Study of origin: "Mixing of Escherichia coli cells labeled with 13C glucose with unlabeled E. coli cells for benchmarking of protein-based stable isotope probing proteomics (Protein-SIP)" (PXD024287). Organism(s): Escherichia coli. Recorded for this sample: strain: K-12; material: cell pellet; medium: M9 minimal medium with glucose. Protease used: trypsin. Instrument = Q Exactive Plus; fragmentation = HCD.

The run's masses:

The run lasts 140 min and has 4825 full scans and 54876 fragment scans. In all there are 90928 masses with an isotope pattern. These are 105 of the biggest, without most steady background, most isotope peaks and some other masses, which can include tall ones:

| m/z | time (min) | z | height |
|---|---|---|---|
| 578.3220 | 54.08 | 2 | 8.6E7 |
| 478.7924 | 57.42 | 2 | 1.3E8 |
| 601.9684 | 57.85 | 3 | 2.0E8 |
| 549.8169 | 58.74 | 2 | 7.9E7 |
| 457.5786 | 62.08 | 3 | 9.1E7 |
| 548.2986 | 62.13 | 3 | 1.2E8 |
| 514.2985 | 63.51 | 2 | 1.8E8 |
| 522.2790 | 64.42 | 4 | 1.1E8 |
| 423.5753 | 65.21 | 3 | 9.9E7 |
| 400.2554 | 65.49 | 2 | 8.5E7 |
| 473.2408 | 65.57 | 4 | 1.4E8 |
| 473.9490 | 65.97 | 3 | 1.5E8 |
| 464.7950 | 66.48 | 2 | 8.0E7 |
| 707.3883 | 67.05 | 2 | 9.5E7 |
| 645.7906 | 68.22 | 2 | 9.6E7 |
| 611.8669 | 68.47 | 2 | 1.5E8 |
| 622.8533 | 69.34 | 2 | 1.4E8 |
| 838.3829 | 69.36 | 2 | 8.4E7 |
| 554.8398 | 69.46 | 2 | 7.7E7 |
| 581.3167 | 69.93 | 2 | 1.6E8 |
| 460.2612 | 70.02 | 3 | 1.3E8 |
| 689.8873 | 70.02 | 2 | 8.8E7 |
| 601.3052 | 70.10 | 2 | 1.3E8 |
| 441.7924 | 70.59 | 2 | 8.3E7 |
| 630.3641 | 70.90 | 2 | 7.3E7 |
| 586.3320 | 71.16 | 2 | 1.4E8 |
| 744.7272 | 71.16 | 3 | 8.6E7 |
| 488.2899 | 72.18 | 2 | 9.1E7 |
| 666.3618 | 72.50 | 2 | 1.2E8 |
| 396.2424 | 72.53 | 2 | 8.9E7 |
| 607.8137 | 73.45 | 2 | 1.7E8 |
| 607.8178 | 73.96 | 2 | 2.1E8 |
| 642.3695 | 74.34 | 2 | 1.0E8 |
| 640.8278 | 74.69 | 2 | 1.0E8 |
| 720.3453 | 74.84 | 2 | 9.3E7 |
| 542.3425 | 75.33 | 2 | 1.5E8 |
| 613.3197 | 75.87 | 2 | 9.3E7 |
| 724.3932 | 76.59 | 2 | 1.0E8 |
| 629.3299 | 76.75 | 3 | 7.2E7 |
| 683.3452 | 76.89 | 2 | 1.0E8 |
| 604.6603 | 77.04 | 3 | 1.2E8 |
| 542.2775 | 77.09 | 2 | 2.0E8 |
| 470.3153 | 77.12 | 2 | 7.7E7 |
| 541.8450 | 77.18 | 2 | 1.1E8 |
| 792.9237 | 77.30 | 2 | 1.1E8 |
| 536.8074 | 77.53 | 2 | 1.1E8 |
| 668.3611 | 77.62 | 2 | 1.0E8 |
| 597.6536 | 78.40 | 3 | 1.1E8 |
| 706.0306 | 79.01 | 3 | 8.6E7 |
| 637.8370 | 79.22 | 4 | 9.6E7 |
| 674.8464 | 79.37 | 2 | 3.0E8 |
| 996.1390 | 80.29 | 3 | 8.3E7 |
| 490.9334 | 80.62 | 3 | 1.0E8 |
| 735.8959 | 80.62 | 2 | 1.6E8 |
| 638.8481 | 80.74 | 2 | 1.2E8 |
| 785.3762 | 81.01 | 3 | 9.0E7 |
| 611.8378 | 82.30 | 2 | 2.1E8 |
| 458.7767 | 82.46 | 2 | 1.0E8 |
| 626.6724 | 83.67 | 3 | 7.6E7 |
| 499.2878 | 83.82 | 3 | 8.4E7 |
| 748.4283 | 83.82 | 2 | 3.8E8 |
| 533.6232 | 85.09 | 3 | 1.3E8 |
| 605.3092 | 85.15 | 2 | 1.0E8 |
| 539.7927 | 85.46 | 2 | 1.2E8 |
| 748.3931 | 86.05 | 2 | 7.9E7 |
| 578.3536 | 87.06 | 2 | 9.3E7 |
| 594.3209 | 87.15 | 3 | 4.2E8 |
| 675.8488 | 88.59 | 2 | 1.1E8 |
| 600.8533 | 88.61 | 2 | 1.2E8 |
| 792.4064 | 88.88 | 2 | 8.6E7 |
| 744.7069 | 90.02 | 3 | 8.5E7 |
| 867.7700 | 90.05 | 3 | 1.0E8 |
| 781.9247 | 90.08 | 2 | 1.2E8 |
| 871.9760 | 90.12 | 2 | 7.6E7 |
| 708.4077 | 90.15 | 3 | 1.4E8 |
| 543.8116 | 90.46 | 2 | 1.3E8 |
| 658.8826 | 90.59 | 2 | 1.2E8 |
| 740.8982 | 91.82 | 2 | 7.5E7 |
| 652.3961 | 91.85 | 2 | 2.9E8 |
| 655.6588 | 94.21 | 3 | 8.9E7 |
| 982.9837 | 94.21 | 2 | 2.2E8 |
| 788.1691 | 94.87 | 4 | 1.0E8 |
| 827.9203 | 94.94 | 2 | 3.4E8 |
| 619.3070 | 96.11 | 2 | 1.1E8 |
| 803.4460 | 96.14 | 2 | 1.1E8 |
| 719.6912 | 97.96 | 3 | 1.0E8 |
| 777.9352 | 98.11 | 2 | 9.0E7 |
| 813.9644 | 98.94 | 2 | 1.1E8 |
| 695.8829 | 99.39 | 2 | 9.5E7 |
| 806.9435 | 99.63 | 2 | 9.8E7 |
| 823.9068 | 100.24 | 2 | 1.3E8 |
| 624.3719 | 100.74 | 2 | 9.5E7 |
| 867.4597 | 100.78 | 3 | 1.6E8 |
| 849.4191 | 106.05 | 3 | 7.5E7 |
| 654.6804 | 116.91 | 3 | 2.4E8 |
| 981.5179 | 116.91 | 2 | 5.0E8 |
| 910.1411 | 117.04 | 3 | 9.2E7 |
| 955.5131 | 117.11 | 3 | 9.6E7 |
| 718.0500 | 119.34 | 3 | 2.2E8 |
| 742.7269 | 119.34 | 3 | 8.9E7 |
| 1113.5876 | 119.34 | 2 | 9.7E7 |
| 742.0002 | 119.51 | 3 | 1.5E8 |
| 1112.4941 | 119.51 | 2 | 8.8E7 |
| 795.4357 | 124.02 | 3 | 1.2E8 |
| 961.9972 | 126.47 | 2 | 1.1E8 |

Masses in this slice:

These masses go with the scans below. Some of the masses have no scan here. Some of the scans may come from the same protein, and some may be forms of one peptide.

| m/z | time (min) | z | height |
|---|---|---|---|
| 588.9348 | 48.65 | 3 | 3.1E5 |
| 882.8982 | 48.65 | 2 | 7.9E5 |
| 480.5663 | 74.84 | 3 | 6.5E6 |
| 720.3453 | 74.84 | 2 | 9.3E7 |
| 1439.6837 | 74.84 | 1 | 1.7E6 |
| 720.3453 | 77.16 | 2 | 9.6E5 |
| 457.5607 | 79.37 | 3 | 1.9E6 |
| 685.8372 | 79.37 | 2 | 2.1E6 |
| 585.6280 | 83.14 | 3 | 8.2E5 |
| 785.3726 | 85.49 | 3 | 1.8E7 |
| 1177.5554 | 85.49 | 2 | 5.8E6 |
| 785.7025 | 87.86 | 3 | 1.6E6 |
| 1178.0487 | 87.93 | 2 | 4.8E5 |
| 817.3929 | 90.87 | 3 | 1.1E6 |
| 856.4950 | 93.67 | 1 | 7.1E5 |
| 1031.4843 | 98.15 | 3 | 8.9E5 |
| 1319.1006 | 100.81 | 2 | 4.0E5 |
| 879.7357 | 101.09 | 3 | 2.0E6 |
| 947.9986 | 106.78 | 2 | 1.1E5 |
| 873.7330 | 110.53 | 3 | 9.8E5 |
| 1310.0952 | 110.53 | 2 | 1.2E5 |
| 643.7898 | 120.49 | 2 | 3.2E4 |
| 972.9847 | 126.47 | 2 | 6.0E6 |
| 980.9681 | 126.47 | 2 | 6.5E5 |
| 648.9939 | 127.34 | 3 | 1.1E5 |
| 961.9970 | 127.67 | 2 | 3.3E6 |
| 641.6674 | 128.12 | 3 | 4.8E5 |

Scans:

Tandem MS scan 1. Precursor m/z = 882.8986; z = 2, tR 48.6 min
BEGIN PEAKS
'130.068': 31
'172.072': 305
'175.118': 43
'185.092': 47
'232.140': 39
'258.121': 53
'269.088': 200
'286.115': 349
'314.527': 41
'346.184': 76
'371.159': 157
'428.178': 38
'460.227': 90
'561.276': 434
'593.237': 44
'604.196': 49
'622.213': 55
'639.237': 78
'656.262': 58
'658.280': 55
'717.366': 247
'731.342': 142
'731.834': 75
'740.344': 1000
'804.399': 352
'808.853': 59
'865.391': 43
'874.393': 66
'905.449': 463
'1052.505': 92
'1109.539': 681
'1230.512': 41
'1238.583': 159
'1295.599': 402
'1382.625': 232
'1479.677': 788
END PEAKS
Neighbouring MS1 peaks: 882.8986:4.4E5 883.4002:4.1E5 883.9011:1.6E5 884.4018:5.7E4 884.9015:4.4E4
Plausible peptides:
* NGNPSGEGFTSGVTNNGR (confident)
Marked peaks:
ion	m/z
b2	172.072
y1	175.118
int(PS)	185.092
y2	232.140
a3	258.121
b3-NH3	269.088
b3	286.115
y3	346.184
int(PSGE)	371.159
int(PSGEG)	428.178
y4	460.227
y5	561.276
b7-NH3	639.237
b7	656.262
y7	717.366
y15-H2O++	731.342
y15-NH3++	731.834
y15++	740.344
y8	804.399
precursor-NH3++	874.393
y9	905.449
y10	1052.505
y11	1109.539
y12	1238.583
y13	1295.599
y14	1382.625
y15	1479.677

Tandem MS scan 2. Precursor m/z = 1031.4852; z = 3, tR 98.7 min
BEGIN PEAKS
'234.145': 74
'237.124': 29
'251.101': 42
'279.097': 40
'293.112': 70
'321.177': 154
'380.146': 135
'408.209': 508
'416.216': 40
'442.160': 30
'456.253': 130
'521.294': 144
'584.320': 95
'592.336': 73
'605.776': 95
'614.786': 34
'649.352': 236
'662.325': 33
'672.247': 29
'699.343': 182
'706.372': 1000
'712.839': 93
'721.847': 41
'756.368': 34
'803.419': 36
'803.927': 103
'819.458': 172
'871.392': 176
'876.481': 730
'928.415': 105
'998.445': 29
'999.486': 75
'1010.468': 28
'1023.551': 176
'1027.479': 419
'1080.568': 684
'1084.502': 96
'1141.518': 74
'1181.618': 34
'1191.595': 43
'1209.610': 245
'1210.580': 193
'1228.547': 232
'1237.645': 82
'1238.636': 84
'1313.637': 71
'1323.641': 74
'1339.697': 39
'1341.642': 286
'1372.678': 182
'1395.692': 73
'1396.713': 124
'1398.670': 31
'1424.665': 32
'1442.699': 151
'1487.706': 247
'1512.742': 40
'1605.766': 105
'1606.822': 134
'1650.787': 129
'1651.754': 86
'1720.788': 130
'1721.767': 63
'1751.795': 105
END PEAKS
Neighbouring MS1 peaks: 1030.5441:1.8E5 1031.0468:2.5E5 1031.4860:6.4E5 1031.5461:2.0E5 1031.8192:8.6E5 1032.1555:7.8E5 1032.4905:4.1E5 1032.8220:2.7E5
Plausible peptides:
* DALRQN[+0.9840]GDGVGGSITYDYEGFGIGGAISSSK (confident)
Marked peaks:
ion	m/z
y2	234.145
int(YD-CO)	251.101
int(YD)	279.097
int(YE)	293.112
y3	321.177
int(TYD)	380.146
y4	408.209
int(YDY)	442.160
b4	456.253
y5	521.294
b5	584.320
y6	592.336
b13-H2O++	605.776
b13++	614.786
y7	649.352
b14-H2O++	662.325
b6	699.343
y8	706.372
b15-H2O++	712.839
b15++	721.847
b7	756.368
y9	819.458
b8	871.392
y10	876.481
b9	928.415
b19-NH3++	998.445
a10	999.486
b10-NH3	1010.468
y11	1023.551
b10	1027.479
y12	1080.568
b11	1084.502
b12	1141.518
y13-H2O	1191.595
y13	1209.610
b13	1228.547
b14-H2O	1323.641
b14	1341.642
y14	1372.678
b15-H2O	1424.665
b15	1442.699
y15	1487.706
b16	1605.766
y16	1650.787
b17	1720.788
y17	1751.795

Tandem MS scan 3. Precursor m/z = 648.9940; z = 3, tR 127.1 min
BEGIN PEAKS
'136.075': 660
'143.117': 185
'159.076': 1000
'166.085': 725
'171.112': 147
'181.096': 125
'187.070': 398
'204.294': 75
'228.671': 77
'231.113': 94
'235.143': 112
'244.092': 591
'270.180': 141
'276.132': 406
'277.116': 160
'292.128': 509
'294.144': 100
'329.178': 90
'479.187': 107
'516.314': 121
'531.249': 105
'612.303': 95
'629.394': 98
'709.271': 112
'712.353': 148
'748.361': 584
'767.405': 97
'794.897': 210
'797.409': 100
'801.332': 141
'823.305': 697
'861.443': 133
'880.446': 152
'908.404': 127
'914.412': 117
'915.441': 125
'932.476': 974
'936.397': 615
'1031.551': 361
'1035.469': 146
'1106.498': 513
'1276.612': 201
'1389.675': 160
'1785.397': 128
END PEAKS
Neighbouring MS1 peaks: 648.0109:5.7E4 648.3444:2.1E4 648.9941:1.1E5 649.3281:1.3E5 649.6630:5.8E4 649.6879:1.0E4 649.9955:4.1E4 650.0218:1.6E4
Plausible peptides:
* DAGINTDNIVALGLVYQF and a sodium ion in place of a proton (+21.982 Da), position not fixed by the fragments (fairly confident)
Marked peaks:
ion	m/z
immonium Y	136.075
int(GI-CO)	143.117
a2	159.076
y1	166.085
int(GI)	171.112
b2	187.070
b3	244.092
int(GLV)	270.180
y2-H2O	276.132
y2-NH3	277.116
int(YQ)	292.128
y2	294.144
int(INT)	329.178
b7	709.271
b8	823.305
a9	908.404
b9	936.397
b10	1035.469
b11	1106.498
b13	1276.612
b14	1389.675

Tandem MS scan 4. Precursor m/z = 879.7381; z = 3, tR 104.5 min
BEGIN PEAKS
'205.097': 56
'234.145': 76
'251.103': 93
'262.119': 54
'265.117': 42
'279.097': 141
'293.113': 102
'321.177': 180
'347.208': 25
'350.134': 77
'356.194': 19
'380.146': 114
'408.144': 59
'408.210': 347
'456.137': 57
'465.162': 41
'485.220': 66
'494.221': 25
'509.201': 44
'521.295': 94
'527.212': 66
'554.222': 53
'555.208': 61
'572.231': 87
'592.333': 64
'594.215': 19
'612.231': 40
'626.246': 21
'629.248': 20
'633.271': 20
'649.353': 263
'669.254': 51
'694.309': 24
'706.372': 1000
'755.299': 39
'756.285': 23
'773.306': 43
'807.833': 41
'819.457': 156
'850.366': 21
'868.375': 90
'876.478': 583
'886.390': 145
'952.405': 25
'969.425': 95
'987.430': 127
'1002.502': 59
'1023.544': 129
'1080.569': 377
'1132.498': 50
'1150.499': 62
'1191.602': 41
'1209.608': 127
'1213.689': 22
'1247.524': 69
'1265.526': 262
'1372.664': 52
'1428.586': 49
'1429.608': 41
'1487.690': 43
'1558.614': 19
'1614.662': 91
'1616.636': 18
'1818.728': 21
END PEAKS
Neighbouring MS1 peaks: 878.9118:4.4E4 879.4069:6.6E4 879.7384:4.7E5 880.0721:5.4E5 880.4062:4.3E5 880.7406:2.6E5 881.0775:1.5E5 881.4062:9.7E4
Compared with scan 2, the neutral mass is about 455.24 Da lighter. Shared peaks include that scan's y8, y9, y10, y11, y12, y13, y14 and y15. Moved by the same mass: scan 2's b10 to 572.231 (b6 here), b11 to 629.248 (b7 here), b13 to 773.306 (b9 here), b14 to 886.390 (b10 here), b17 to 1265.526 (b13 here).
Plausible peptides:
* QN[+0.9840]GDGVGGSITYDYEGFGIGGAISSSK (confident)
Marked peaks:
ion	m/z
int(GF)	205.097
y2	234.145
int(YD-CO)	251.103
int(GFG)	262.119
int(TY)	265.117
int(YD)	279.097
int(YE)	293.113
y3	321.177
int(YEG)	350.134
int(TYD)	380.146
y4	408.210
b5-NH3	456.137
int(DYEG)	465.162
y5	521.295
b6-H2O	554.222
b6-NH3	555.208
b6	572.231
y6	592.333
b7-NH3	612.231
b7	629.248
y7	649.353
b8-NH3	669.254
y8	706.372
b9-H2O	755.299
b9-NH3	756.285
b9	773.306
y9	819.457
b10-H2O	868.375
y10	876.478
b10	886.390
b11-H2O	969.425
b11	987.430
y11	1023.544
y12	1080.569
b12-H2O	1132.498
b12	1150.499
y13-H2O	1191.602
y13	1209.608
b13-H2O	1247.524
b13	1265.526
y14	1372.664
b14	1428.586
y15	1487.690
b16	1614.662
b18	1818.728

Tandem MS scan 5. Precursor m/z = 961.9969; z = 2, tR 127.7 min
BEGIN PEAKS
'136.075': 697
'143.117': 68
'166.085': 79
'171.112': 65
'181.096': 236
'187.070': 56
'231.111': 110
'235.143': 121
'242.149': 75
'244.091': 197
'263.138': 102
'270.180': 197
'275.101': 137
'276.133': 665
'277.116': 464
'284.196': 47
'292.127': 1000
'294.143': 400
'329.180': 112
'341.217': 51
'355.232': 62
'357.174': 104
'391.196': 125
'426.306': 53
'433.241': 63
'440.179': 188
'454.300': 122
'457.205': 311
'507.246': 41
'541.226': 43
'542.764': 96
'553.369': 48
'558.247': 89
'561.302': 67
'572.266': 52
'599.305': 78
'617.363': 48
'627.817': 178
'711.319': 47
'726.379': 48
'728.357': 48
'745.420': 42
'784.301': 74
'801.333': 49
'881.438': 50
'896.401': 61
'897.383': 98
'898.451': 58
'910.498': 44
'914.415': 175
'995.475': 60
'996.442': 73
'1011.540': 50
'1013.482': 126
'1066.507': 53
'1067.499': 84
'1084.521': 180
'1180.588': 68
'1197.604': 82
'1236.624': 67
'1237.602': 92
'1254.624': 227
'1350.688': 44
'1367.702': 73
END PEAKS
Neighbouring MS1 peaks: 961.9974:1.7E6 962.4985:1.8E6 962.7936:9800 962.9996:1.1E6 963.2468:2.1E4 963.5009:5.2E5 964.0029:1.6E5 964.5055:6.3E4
Relative to scan 3, the neutral mass is about 21.98 Da lighter. Recurring here: that scan's b2, b3, y1 and y2. Moved by the same mass: scan 3's b8 to 801.333, b9 to 914.415, b10 to 1013.482, b11 to 1084.521, b13 to 1254.624.
Plausible peptides:
* DAGINTDNIVALGLVYQF (confident)
Marked peaks:
ion	m/z
immonium Y	136.075
int(GI-CO)	143.117
y1	166.085
int(GI)	171.112
b2	187.070
int(VY-CO)	235.143
int(AGI)	242.149
b3	244.091
int(VY)	263.138
int(GLV)	270.180
y2-H2O	276.133
y2-NH3	277.116
int(IVA)	284.196
int(YQ)	292.127
y2	294.143
a4	329.180
int(VALG)	341.217
int(ALGL)	355.232
b4	357.174
int(VYQ)	391.196
int(GLVY)	433.241
y3-NH3	440.179
y3	457.205
b6	572.266
y6	726.379
b8-NH3	784.301
b8	801.333
b9-H2O	896.401
b9-NH3	897.383
y8	910.498
b9	914.415
b10-H2O	995.475
b10	1013.482
b11-H2O	1066.507
b11-NH3	1067.499
b11	1084.521
b12	1197.604
b13-H2O	1236.624
b13-NH3	1237.602
b13	1254.624
b14-NH3	1350.688
b14	1367.702

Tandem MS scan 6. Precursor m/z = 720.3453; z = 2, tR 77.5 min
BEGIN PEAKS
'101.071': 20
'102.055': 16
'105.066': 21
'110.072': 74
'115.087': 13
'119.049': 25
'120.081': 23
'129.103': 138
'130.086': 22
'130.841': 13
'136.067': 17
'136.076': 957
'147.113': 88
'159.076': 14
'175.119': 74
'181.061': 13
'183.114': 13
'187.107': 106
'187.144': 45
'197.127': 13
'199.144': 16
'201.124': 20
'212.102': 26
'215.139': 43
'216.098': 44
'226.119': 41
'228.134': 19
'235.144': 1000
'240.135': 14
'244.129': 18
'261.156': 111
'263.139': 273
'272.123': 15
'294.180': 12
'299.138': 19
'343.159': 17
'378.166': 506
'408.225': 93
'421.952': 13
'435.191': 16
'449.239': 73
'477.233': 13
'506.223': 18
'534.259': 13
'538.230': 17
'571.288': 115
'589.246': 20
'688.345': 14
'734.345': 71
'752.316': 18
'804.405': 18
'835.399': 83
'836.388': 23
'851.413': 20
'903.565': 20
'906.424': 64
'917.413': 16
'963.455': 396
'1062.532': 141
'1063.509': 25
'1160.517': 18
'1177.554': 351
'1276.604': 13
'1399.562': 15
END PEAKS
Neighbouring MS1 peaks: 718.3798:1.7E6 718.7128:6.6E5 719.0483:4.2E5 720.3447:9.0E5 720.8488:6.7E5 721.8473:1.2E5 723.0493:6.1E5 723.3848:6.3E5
Plausible peptides:
* YVDVGATYYFNK (confident)
Marked peaks:
ion	m/z
immonium F	120.081
y1-H2O	129.103
y1-NH3	130.086
immonium Y	136.076
y1	147.113
int(VGA)	228.134
a2	235.144
y2-NH3	244.129
y2	261.156
b2	263.139
int(DVG)	272.123
int(DVGA)	343.159
b3	378.166
y3	408.225
a4	449.239
b4	477.233
b5	534.259
y4	571.288
y5	734.345
y6	835.399
y8	963.455
y9	1062.532
y10-NH3	1160.517
y10	1177.554

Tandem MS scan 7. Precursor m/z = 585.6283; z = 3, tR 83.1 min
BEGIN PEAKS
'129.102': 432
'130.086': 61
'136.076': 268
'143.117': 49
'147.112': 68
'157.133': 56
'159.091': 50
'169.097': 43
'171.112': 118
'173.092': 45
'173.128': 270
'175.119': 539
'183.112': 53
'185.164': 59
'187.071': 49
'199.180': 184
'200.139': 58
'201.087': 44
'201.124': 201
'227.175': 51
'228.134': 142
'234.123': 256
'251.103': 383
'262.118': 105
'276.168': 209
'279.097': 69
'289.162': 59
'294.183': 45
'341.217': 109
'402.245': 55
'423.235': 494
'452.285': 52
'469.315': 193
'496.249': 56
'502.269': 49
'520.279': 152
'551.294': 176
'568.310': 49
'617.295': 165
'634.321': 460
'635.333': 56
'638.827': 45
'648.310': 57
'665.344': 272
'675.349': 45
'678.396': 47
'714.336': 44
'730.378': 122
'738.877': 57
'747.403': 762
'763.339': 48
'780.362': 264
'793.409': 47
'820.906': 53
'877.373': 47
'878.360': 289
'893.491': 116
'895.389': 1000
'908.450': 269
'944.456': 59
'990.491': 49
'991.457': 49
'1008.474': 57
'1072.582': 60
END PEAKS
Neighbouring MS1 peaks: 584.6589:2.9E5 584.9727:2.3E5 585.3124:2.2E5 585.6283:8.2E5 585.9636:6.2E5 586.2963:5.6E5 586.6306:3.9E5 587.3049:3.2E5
Plausible peptides:
* DYKINLLDDNQFTR (confident)
Marked peaks:
ion	m/z
immonium Y	136.076
y1	175.119
int(LL-CO)	199.180
int(IN-CO)	200.139
int(LL)	227.175
int(IN)	228.134
a2	251.103
y2	276.168
b2	279.097
int(INL)	341.217
y3	423.235
int(KINL)	469.315
b4-H2O	502.269
b4	520.279
y4	551.294
b5-NH3	617.295
b5	634.321
y5-NH3	648.310
b6-NH3	730.378
b6	747.403
y6-NH3	763.339
y6	780.362
y7-H2O	877.373
y7-NH3	878.360
y7	895.389
y8	1008.474

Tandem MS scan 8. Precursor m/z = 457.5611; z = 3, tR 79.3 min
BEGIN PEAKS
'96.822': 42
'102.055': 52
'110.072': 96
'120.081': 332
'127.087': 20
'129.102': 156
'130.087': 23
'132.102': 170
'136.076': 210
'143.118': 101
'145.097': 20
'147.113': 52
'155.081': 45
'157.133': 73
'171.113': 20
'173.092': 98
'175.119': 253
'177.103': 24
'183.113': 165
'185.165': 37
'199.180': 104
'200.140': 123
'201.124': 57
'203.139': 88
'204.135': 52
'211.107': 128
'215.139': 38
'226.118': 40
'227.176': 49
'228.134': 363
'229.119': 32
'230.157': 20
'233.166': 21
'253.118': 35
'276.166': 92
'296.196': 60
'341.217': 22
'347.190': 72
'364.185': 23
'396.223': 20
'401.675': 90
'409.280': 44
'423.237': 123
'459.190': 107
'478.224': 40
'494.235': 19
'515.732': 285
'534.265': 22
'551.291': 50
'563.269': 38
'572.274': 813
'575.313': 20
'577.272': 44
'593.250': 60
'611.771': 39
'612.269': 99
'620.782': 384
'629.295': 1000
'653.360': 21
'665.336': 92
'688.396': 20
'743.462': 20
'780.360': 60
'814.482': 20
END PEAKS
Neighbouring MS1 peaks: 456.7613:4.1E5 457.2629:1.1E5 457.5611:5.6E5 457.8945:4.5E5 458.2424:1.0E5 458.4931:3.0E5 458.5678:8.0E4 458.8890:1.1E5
Against scan 7, this peptide measures about 384.20 Da lighter. Recurring here: that scan's y1, y2, y3 and y4.
Plausible peptides:
* INLLDDNQFTR plus a sodium ion in place of a proton (+21.982 Da), site not determined (fairly confident)
Marked peaks:
ion	m/z
immonium F	120.081
y1	175.119
int(LL-CO)	199.180
a2	200.140
int(LD-CO)	201.124
b2-NH3	211.107
int(LL)	227.176
b2	228.134
int(LD)	229.119
y2	276.166
b3	341.217
y6++	401.675
y3	423.237
y7++	459.190
y8++	515.732
y4-NH3	534.265
y4	551.291
y9-H2O++	563.269
y9++	572.274
y10-NH3++	620.782
y10++	629.295
y5	665.336

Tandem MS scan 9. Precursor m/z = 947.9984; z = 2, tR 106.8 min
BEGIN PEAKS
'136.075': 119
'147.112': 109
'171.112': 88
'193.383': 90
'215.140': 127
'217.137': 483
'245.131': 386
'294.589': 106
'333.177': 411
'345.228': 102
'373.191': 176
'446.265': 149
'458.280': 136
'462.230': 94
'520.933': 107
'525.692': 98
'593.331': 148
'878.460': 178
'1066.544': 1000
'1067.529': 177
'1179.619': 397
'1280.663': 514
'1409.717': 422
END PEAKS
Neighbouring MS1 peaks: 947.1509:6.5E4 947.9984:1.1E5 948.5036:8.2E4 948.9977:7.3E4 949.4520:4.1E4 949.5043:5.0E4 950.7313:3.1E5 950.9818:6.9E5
Plausible peptides:
* MIAGLETITSGDLFIGEK (confident)
Marked peaks:
ion	m/z
y1	147.112
int(GL)	171.112
int(TI)	215.140
a2	217.137
b2	245.131
y3	333.177
b4	373.191
y4	446.265
y5	593.331
y8	878.460
y10	1066.544
y11	1179.619
y12	1280.663
y13	1409.717

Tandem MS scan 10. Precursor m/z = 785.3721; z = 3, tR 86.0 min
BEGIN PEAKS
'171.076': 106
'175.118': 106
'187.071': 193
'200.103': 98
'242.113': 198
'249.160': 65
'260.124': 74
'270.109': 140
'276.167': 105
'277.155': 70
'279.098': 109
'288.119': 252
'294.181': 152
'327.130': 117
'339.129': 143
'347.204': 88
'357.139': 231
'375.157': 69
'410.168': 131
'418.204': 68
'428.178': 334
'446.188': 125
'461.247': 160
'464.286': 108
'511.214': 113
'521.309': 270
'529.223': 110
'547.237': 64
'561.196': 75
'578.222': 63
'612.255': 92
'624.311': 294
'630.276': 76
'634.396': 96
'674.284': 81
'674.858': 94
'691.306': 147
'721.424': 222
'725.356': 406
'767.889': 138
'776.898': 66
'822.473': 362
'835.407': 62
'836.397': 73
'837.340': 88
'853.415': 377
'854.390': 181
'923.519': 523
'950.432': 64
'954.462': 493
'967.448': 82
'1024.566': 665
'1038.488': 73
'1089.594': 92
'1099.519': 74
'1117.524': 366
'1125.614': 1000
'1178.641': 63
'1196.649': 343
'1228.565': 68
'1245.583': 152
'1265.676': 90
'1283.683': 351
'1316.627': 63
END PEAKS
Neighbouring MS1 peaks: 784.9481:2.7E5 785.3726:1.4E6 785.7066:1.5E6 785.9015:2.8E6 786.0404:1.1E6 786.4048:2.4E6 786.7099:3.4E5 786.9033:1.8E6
Plausible peptides:
* YDANNIYLAAQYTQTYNATR (confident)
Marked peaks:
ion	m/z
y1	175.118
y2	276.167
b2	279.098
y3	347.204
y7-H2O++	418.204
y4	461.247
b5-NH3	561.196
b5	578.222
y5	624.311
b6-NH3	674.284
b6	691.306
y6	725.356
y7-H2O	835.407
y7-NH3	836.397
b7-NH3	837.340
y7	853.415
b8-NH3	950.432
y8	954.462
b8	967.448
b9	1038.488
y9-H2O	1099.519
y9	1117.524
y10-NH3	1228.565
y10	1245.583
y11	1316.627
Probable co-eluting peptide: DATSATTTTSLGGLFK (2+, m/z 785.90): b2 187.071, b3 288.119, y2 294.181, b5 446.188, y4 464.286, y5 521.309, b6 547.237, y6 634.396, y7 721.424, y8 822.473, y9 923.519, y10 1024.566, y11 1125.614, y12 1196.649, y13 1283.683

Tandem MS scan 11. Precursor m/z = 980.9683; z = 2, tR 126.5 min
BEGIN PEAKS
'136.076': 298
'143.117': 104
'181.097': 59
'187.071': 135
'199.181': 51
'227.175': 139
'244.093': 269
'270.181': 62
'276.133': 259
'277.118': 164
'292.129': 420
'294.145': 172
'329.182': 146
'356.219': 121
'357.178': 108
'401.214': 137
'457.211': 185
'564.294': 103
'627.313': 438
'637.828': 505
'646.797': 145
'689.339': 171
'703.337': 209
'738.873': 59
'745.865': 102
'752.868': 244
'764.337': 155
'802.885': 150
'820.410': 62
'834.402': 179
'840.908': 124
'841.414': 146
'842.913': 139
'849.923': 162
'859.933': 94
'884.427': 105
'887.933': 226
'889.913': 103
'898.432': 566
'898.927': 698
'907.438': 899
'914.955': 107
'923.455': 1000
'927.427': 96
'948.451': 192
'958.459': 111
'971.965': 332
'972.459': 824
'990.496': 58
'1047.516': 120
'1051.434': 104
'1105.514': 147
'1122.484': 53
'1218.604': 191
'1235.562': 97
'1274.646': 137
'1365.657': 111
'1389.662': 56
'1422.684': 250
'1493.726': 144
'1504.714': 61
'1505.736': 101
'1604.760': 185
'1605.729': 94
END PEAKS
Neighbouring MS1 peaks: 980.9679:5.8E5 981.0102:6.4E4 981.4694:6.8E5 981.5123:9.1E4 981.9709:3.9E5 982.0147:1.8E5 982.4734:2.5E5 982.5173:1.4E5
Plausible peptides: unidentified

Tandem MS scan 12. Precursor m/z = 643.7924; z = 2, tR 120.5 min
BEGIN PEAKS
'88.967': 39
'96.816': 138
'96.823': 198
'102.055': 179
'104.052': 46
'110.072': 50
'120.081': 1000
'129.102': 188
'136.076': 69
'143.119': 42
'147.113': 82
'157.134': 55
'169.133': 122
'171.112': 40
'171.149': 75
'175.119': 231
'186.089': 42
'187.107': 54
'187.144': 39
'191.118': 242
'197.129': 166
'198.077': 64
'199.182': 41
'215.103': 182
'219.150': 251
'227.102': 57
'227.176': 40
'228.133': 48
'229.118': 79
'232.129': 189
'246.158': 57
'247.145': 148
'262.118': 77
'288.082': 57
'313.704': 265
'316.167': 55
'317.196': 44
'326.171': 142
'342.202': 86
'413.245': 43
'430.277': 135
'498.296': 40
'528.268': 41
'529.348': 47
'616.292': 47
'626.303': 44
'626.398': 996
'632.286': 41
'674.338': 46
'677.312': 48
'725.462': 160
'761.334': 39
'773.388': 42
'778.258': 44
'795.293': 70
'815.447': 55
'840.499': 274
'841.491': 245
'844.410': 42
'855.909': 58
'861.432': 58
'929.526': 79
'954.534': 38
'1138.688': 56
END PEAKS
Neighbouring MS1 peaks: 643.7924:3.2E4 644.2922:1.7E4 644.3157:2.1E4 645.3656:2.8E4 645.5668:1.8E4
Plausible peptides: not identified
Seems to contain ions of: FVSEDVLALLDVPVLAAR (3+, m/z 643.04): y1 175.119, y2 246.158, b2 247.145, y3 317.196, y4 430.277, y5 529.348, y6 626.398, b6 677.312, y7 725.462, y8 840.499, b8 861.432

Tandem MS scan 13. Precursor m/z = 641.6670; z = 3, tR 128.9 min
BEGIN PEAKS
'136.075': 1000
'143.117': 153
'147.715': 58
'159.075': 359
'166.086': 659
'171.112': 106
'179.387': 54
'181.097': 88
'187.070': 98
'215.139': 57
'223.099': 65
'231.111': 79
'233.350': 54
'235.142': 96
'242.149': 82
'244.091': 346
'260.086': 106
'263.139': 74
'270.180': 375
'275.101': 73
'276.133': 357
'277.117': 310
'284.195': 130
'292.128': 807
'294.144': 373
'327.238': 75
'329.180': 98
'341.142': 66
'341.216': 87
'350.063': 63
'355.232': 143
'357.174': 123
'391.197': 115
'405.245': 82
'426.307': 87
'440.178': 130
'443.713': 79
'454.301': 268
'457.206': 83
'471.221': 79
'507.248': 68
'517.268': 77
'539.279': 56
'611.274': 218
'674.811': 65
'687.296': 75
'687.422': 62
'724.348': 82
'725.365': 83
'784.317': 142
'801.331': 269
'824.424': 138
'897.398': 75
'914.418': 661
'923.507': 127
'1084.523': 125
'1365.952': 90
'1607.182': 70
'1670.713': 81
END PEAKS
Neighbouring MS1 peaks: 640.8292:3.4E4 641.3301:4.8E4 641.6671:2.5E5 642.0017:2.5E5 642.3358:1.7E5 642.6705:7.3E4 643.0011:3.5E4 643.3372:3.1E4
Same neutral mass as scan 5, in a different charge state. Shared peaks include that scan's b3, b4, b8, b9, b11, y1, y2 and y3.
Plausible peptides:
* DAGINTDNIVALGLVYQF (confident)
Marked peaks:
ion	m/z
immonium Y	136.075
int(GI-CO)	143.117
a2	159.075
y1	166.086
int(GI)	171.112
b2	187.070
int(VY-CO)	235.142
int(AGI)	242.149
b3	244.091
int(VY)	263.139
int(GLV)	270.180
y2-H2O	276.133
y2-NH3	277.117
int(IVA)	284.195
int(YQ)	292.128
y2	294.144
a4	329.180
int(VALG)	341.216
int(ALGL)	355.232
b4	357.174
int(VYQ)	391.197
y3-NH3	440.178
y3	457.206
b5	471.221
b7	687.296
b8-NH3	784.317
b8	801.331
b9-NH3	897.398
b9	914.418
b11	1084.523

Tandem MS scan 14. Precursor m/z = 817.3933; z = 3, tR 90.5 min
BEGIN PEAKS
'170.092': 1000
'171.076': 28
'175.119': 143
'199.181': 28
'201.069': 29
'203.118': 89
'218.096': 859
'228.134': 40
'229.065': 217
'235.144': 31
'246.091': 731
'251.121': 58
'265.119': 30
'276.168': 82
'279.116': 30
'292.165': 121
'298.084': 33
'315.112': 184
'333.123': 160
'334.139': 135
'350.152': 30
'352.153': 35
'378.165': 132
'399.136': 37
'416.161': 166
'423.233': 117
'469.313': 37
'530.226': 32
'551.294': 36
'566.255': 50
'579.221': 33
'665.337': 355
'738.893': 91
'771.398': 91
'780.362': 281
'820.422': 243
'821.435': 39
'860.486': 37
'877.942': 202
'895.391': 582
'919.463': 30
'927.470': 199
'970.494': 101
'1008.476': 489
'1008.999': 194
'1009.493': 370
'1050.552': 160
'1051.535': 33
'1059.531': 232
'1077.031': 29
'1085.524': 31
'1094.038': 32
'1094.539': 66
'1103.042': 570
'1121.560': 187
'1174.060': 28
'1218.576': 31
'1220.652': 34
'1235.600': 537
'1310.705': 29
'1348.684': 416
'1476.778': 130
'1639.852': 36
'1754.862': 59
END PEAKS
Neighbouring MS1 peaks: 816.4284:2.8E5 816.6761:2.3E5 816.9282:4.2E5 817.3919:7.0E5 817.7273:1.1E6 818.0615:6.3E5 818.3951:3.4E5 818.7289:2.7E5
Relative to scan 7, the neutral mass is about 695.30 Da heavier. Recurring here: that scan's y1, y2, y3, y4, y6, y7 and y8.
Plausible peptides:
* NMSTYVDYKINLLDDNQFTR (confident)
Marked peaks:
ion	m/z
y1	175.119
y3-H2O++	203.118
a2	218.096
int(IN)	228.134
b2-NH3	229.065
b2	246.091
int(TY)	265.119
y2	276.168
int(YK)	292.165
b3-H2O	315.112
b3	333.123
int(YVD)	378.165
b4-H2O	416.161
y3	423.233
int(KINL)	469.313
y4	551.294
b5-H2O	579.221
y5	665.337
y12++	738.893
y6	780.362
y13++	820.422
y14++	877.942
y7	895.391
y15++	927.470
y8	1008.476
y16++	1008.999
y16++ iso1	1009.493
y17++	1059.531
y18-H2O++	1094.038
y18-NH3++	1094.539
y18++	1103.042
y9	1121.560
y10-NH3	1218.576
y10	1235.600
y11	1348.684
y12	1476.778
y13	1639.852
y14	1754.862

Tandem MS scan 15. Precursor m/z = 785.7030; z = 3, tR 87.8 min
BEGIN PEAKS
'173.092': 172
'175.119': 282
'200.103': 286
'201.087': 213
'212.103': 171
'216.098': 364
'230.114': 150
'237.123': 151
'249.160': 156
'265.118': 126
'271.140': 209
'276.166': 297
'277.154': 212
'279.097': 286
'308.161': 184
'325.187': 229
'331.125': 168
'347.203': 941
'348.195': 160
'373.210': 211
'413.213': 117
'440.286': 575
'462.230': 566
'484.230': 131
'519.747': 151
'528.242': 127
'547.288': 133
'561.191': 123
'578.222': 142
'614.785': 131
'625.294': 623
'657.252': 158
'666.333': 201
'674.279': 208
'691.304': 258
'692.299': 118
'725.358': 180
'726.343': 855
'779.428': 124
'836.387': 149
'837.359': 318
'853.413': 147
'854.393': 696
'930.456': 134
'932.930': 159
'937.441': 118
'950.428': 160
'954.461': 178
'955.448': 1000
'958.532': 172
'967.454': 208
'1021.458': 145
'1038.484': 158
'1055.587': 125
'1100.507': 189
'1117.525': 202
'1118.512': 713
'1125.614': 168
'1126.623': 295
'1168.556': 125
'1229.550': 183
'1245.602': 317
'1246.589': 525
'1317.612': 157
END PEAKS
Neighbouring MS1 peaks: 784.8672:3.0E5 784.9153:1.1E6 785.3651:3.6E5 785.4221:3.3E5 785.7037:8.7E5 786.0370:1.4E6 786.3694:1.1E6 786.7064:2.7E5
Compared with scan 10, this peptide measures about 0.99 Da heavier. The peaks in common include scan 10's b2, b5, b6, b8, b9, y1, y2 and y3. Moved by the same mass: scan 10's y4 to 462.230, y5 to 625.294, y6 to 726.343, y7 to 854.393, y8 to 955.448.
Plausible peptides:
* YDANNIYLAAQYTQTYN[+0.9840]ATR (confident)
Marked peaks:
ion	m/z
int(AT)	173.092
y1	175.119
int(AQ)	200.103
int(TQ-H2O)	212.103
int(TQ)	230.114
int(YT-CO)	237.123
int(IY-CO)	249.160
int(YT)	265.118
int(AAQ)	271.140
y2	276.166
int(IY)	277.154
b2	279.097
y3	347.203
int(ANNI)	413.213
y4	462.230
b5-NH3	561.191
b5	578.222
y10-H2O++	614.785
y5	625.294
b6-NH3	674.279
b6	691.304
y6	726.343
y7-H2O	836.387
y7	854.393
y8-H2O	937.441
b8-NH3	950.428
y8	955.448
b8	967.454
b9-NH3	1021.458
b9	1038.484
y9-H2O	1100.507
y9	1118.512
y10-NH3	1229.550
y11	1317.612

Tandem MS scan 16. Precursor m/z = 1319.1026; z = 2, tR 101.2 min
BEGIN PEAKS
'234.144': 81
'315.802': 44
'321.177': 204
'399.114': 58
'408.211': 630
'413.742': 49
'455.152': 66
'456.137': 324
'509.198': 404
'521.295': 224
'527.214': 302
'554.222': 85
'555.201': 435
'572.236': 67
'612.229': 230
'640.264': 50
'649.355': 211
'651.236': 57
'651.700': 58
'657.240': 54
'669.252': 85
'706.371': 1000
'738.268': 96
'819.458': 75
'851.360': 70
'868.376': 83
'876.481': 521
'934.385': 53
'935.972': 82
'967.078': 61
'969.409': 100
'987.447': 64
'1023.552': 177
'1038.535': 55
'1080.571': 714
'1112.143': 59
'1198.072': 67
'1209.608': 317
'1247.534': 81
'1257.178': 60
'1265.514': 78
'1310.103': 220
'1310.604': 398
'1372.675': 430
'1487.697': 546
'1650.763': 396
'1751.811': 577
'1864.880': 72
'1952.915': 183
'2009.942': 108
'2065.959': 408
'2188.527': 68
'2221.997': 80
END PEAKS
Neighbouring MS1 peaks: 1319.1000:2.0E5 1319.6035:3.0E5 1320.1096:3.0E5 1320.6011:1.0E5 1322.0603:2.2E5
The same neutral mass as scan 4, at another charge, but 3 min earlier. Shared peaks include scan 4's y8, y9, y10, y11, y12, y13, y14 and y15.
Plausible peptides:
* QN[+0.9840]GDGVGGSITYDYEGFGIGGAISSSK (confident)
Marked peaks:
ion	m/z
y2	234.144
y3	321.177
b4-NH3	399.114
y4	408.211
b5-H2O	455.152
b5-NH3	456.137
y5	521.295
b6-H2O	554.222
b6-NH3	555.201
b6	572.236
b7-NH3	612.229
y7	649.355
b8-NH3	669.252
y8	706.371
y9	819.458
b10-H2O	868.376
y10	876.481
b11-H2O	969.409
b11	987.447
y11	1023.552
y12	1080.571
y13	1209.608
b13-H2O	1247.534
b13	1265.514
precursor-H2O++	1310.103
precursor-NH3++	1310.604
y14	1372.675
y15	1487.697
y16	1650.763
y17	1751.811
y18	1864.880
y21	2065.959

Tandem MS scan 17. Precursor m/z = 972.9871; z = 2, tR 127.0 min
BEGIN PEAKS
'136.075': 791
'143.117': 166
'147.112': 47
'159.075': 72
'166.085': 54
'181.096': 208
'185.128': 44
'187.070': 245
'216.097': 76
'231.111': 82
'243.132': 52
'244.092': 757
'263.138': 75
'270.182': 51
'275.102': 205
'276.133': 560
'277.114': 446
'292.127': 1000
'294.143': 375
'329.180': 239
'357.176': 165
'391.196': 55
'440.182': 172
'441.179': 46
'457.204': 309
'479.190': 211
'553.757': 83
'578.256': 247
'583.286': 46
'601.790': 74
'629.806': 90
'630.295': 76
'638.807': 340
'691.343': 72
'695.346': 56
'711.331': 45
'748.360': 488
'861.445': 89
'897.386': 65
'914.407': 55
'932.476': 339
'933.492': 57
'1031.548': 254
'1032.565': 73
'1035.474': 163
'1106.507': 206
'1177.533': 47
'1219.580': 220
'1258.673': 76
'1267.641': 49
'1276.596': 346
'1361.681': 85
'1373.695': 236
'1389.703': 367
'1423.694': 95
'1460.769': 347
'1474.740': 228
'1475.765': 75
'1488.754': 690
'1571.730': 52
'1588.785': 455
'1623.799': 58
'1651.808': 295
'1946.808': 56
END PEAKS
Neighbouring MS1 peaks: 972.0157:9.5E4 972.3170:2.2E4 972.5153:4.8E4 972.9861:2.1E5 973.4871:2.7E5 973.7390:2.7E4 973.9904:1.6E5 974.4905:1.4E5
The same neutral mass and time as scan 3, whose b2, b3, b10, b11, b13, b14 and y2 are here too. So this is probably the same peptide, although on its own this scan gives no match.
Plausible peptides: unknown

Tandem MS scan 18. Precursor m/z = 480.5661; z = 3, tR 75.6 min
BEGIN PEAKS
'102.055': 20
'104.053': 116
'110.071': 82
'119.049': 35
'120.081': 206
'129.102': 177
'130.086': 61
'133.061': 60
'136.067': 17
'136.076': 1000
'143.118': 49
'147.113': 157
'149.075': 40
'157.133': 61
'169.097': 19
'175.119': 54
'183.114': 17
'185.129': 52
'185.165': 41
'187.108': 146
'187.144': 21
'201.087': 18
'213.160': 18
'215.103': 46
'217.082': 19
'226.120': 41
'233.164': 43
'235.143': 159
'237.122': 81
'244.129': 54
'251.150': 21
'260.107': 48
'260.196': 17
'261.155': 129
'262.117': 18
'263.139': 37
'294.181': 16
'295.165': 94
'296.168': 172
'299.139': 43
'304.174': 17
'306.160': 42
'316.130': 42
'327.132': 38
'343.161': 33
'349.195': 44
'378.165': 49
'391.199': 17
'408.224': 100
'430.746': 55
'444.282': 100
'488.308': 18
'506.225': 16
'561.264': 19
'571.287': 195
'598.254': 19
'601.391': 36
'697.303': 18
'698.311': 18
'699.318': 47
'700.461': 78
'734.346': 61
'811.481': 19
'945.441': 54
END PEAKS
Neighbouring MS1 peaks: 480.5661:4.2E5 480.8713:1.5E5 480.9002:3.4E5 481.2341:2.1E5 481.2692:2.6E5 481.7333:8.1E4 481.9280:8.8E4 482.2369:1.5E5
Same neutral mass as scan 6, at another charge, but 2 min earlier. Shared peaks include scan 6's b2, b3, y1, y2, y3, y4 and y5.
Plausible peptides:
* YVDVGATYYFNK (confident)
Marked peaks:
ion	m/z
immonium F	120.081
y1-H2O	129.102
y1-NH3	130.086
immonium Y	136.076
y1	147.113
int(VD-CO)	187.108
int(VD)	215.103
a2	235.143
y2-NH3	244.129
y2	261.155
int(FN)	262.117
b2	263.139
int(YY-CO)	299.139
int(YY)	327.132
int(DVGA)	343.161
b3	378.165
y3-NH3	391.199
y3	408.224
y4	571.287
y5	734.346
y8-H2O	945.441

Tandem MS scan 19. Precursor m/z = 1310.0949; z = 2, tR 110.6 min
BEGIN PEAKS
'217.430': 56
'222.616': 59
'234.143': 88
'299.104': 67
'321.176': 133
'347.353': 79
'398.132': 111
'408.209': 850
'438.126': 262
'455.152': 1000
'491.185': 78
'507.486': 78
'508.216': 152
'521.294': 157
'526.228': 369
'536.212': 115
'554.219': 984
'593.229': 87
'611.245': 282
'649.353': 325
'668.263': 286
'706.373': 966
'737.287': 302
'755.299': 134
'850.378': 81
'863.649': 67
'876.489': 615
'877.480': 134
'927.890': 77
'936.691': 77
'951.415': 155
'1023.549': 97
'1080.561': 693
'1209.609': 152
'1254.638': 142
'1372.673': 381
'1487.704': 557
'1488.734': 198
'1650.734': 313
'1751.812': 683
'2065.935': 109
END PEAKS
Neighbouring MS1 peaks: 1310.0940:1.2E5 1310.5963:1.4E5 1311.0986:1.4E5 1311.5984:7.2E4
Against scan 16, this peptide measures about 18.02 Da lighter. The peaks in common include that scan's y8, y10, y11, y12, y13, y14, y15 and y17. Moved by the same mass: scan 16's b6 to 554.219.
Plausible peptides:
* [-17.0265]-QNGDGVGGSITYDYEGFGIGGAISSSK (confident)
Marked peaks:
ion	m/z
y2	234.143
y3	321.176
b4	398.132
y4	408.209
b5-NH3	438.126
b5	455.152
y5	521.294
a6	526.228
b6-H2O	536.212
b6	554.219
b7-H2O	593.229
b7	611.245
y7	649.353
b8	668.263
y8	706.373
b9-H2O	737.287
b9	755.299
b10-H2O	850.378
y10	876.489
b11-H2O	951.415
y11	1023.549
y12	1080.561
y13	1209.609
y14	1372.673
y15	1487.704
y17	1751.812

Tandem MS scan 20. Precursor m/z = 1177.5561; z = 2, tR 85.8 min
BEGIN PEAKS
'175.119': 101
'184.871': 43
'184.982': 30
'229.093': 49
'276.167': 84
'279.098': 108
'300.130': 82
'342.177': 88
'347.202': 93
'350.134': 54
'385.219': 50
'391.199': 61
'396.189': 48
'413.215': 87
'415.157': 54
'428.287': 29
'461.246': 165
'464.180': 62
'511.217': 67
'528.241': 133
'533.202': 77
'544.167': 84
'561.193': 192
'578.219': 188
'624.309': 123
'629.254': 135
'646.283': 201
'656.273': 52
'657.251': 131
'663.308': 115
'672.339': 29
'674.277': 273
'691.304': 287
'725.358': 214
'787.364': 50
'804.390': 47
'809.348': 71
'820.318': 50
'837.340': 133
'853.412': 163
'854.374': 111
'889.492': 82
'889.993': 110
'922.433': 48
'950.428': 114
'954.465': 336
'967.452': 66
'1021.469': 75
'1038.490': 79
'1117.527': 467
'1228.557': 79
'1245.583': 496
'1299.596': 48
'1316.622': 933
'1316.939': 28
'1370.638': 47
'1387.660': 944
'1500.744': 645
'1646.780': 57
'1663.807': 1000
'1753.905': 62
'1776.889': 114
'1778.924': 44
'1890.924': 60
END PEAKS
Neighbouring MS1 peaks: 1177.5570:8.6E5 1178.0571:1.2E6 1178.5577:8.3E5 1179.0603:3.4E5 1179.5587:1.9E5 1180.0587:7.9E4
Same neutral mass as scan 10, in a different charge state and at about the same time. Recurring here: that scan's y4, y5, y6, y7, y8, y9, y10 and y11.
Plausible peptides:
* YDANNIYLAAQYTQTYNATR (confident)
Marked peaks:
ion	m/z
y1	175.119
int(NN)	229.093
y2	276.167
b2	279.098
int(ANN)	300.130
int(NNI)	342.177
y3	347.202
b3	350.134
int(NIY)	391.199
int(ANNI)	413.215
int(DANN)	415.157
y4	461.246
b4	464.180
b5-NH3	561.193
b5	578.219
y5	624.309
a6	663.308
b6-NH3	674.277
b6	691.304
y6	725.358
b7-NH3	837.340
y7	853.412
b7	854.374
b8-NH3	950.428
y8	954.465
b8	967.452
b9-NH3	1021.469
b9	1038.490
y9	1117.527
y10-NH3	1228.557
y10	1245.583
y11-NH3	1299.596
y11	1316.622
y12-NH3	1370.638
y12	1387.660
y13	1500.744
y14-NH3	1646.780
y14	1663.807
y15	1776.889
y16	1890.924

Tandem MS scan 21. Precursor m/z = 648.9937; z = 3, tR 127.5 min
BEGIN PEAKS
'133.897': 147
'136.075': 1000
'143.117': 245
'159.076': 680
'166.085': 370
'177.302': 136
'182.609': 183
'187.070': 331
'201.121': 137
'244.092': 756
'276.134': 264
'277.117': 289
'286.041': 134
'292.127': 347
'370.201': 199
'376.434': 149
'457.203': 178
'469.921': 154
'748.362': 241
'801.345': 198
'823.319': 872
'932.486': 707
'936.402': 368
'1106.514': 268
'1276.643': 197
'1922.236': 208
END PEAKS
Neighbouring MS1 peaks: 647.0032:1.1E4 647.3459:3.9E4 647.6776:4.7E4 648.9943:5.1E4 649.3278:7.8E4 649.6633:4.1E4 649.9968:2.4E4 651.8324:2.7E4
Plausible peptides:
* DAGINTDNIVALGLVYQF and a sodium ion in place of a proton (+21.982 Da), position not fixed by the fragments (tentative)
Marked peaks:
ion	m/z
immonium Y	136.075
a2	159.076
y1	166.085
b2	187.070
b3	244.092
y2-H2O	276.134
y2-NH3	277.117
int(YQ)	292.127
y3	457.203
b8	823.319
b9	936.402
b11	1106.514

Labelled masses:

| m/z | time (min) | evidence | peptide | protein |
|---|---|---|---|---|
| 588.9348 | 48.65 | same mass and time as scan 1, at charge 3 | NGNPSGEGFTSGVTNNGR | ompC |
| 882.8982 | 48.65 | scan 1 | NGNPSGEGFTSGVTNNGR | ompC |
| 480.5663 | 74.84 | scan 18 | YVDVGATYYFNK | ompC (or a close relative) |
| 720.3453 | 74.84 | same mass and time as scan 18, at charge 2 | YVDVGATYYFNK | ompC (or a close relative) |
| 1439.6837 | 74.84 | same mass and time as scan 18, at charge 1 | YVDVGATYYFNK | ompC (or a close relative) |
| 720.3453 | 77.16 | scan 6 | YVDVGATYYFNK | ompC (or a close relative) |
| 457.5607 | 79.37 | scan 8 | INLLDDNQFTR with a sodium ion in place of a proton (+21.982 Da) (unlocalised) | ompC |
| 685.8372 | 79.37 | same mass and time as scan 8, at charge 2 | INLLDDNQFTR with a sodium ion in place of a proton (+21.982 Da); the site is not settled | ompC |
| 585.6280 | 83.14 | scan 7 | DYKINLLDDNQFTR | ompC |
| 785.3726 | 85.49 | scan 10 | YDANNIYLAAQYTQTYNATR | ompC |
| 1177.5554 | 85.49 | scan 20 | YDANNIYLAAQYTQTYNATR | ompC |
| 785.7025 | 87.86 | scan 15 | YDANNIYLAAQYTQTYN[+0.9840]ATR | ompC |
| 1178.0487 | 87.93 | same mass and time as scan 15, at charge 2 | YDANNIYLAAQYTQTYN[+0.9840]ATR | ompC |
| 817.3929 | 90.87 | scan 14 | NMSTYVDYKINLLDDNQFTR | ompC |
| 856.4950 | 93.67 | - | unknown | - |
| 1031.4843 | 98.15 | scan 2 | DALRQN[+0.9840]GDGVGGSITYDYEGFGIGGAISSSK | ompC |
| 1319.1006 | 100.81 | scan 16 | QN[+0.9840]GDGVGGSITYDYEGFGIGGAISSSK | ompC |
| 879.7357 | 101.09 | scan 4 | QN[+0.9840]GDGVGGSITYDYEGFGIGGAISSSK | ompC |
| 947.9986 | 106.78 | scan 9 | MIAGLETITSGDLFIGEK | malK |
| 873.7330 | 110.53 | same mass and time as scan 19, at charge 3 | [-17.0265]-QNGDGVGGSITYDYEGFGIGGAISSSK | ompC |
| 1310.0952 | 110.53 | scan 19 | [-17.0265]-QNGDGVGGSITYDYEGFGIGGAISSSK | ompC |
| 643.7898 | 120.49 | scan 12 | unknown | - |
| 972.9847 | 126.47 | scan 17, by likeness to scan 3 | DAGINTDNIVALGLVYQF with a sodium ion in place of a proton (+21.982 Da); the site is not settled | ompC |
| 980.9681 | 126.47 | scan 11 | unknown | - |
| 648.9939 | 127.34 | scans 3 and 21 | DAGINTDNIVALGLVYQF with a sodium ion in place of a proton (+21.982 Da); the site is not settled | ompC |
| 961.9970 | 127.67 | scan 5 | DAGINTDNIVALGLVYQF | ompC |
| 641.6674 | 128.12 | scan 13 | DAGINTDNIVALGLVYQF | ompC |

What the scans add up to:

- Scans 1, 2, 3, 4, 5, 6, 7, 8, 10, 13, 14, 15, 16, 18, 19 and 20: 9 peptides of Outer membrane porin C (ompC, P06996). These scans cover residues 174-222, 248-267 and 318-367 of its 367 residues. 1 of the peptides could also come from a close relative. Scan 21 may belong here too.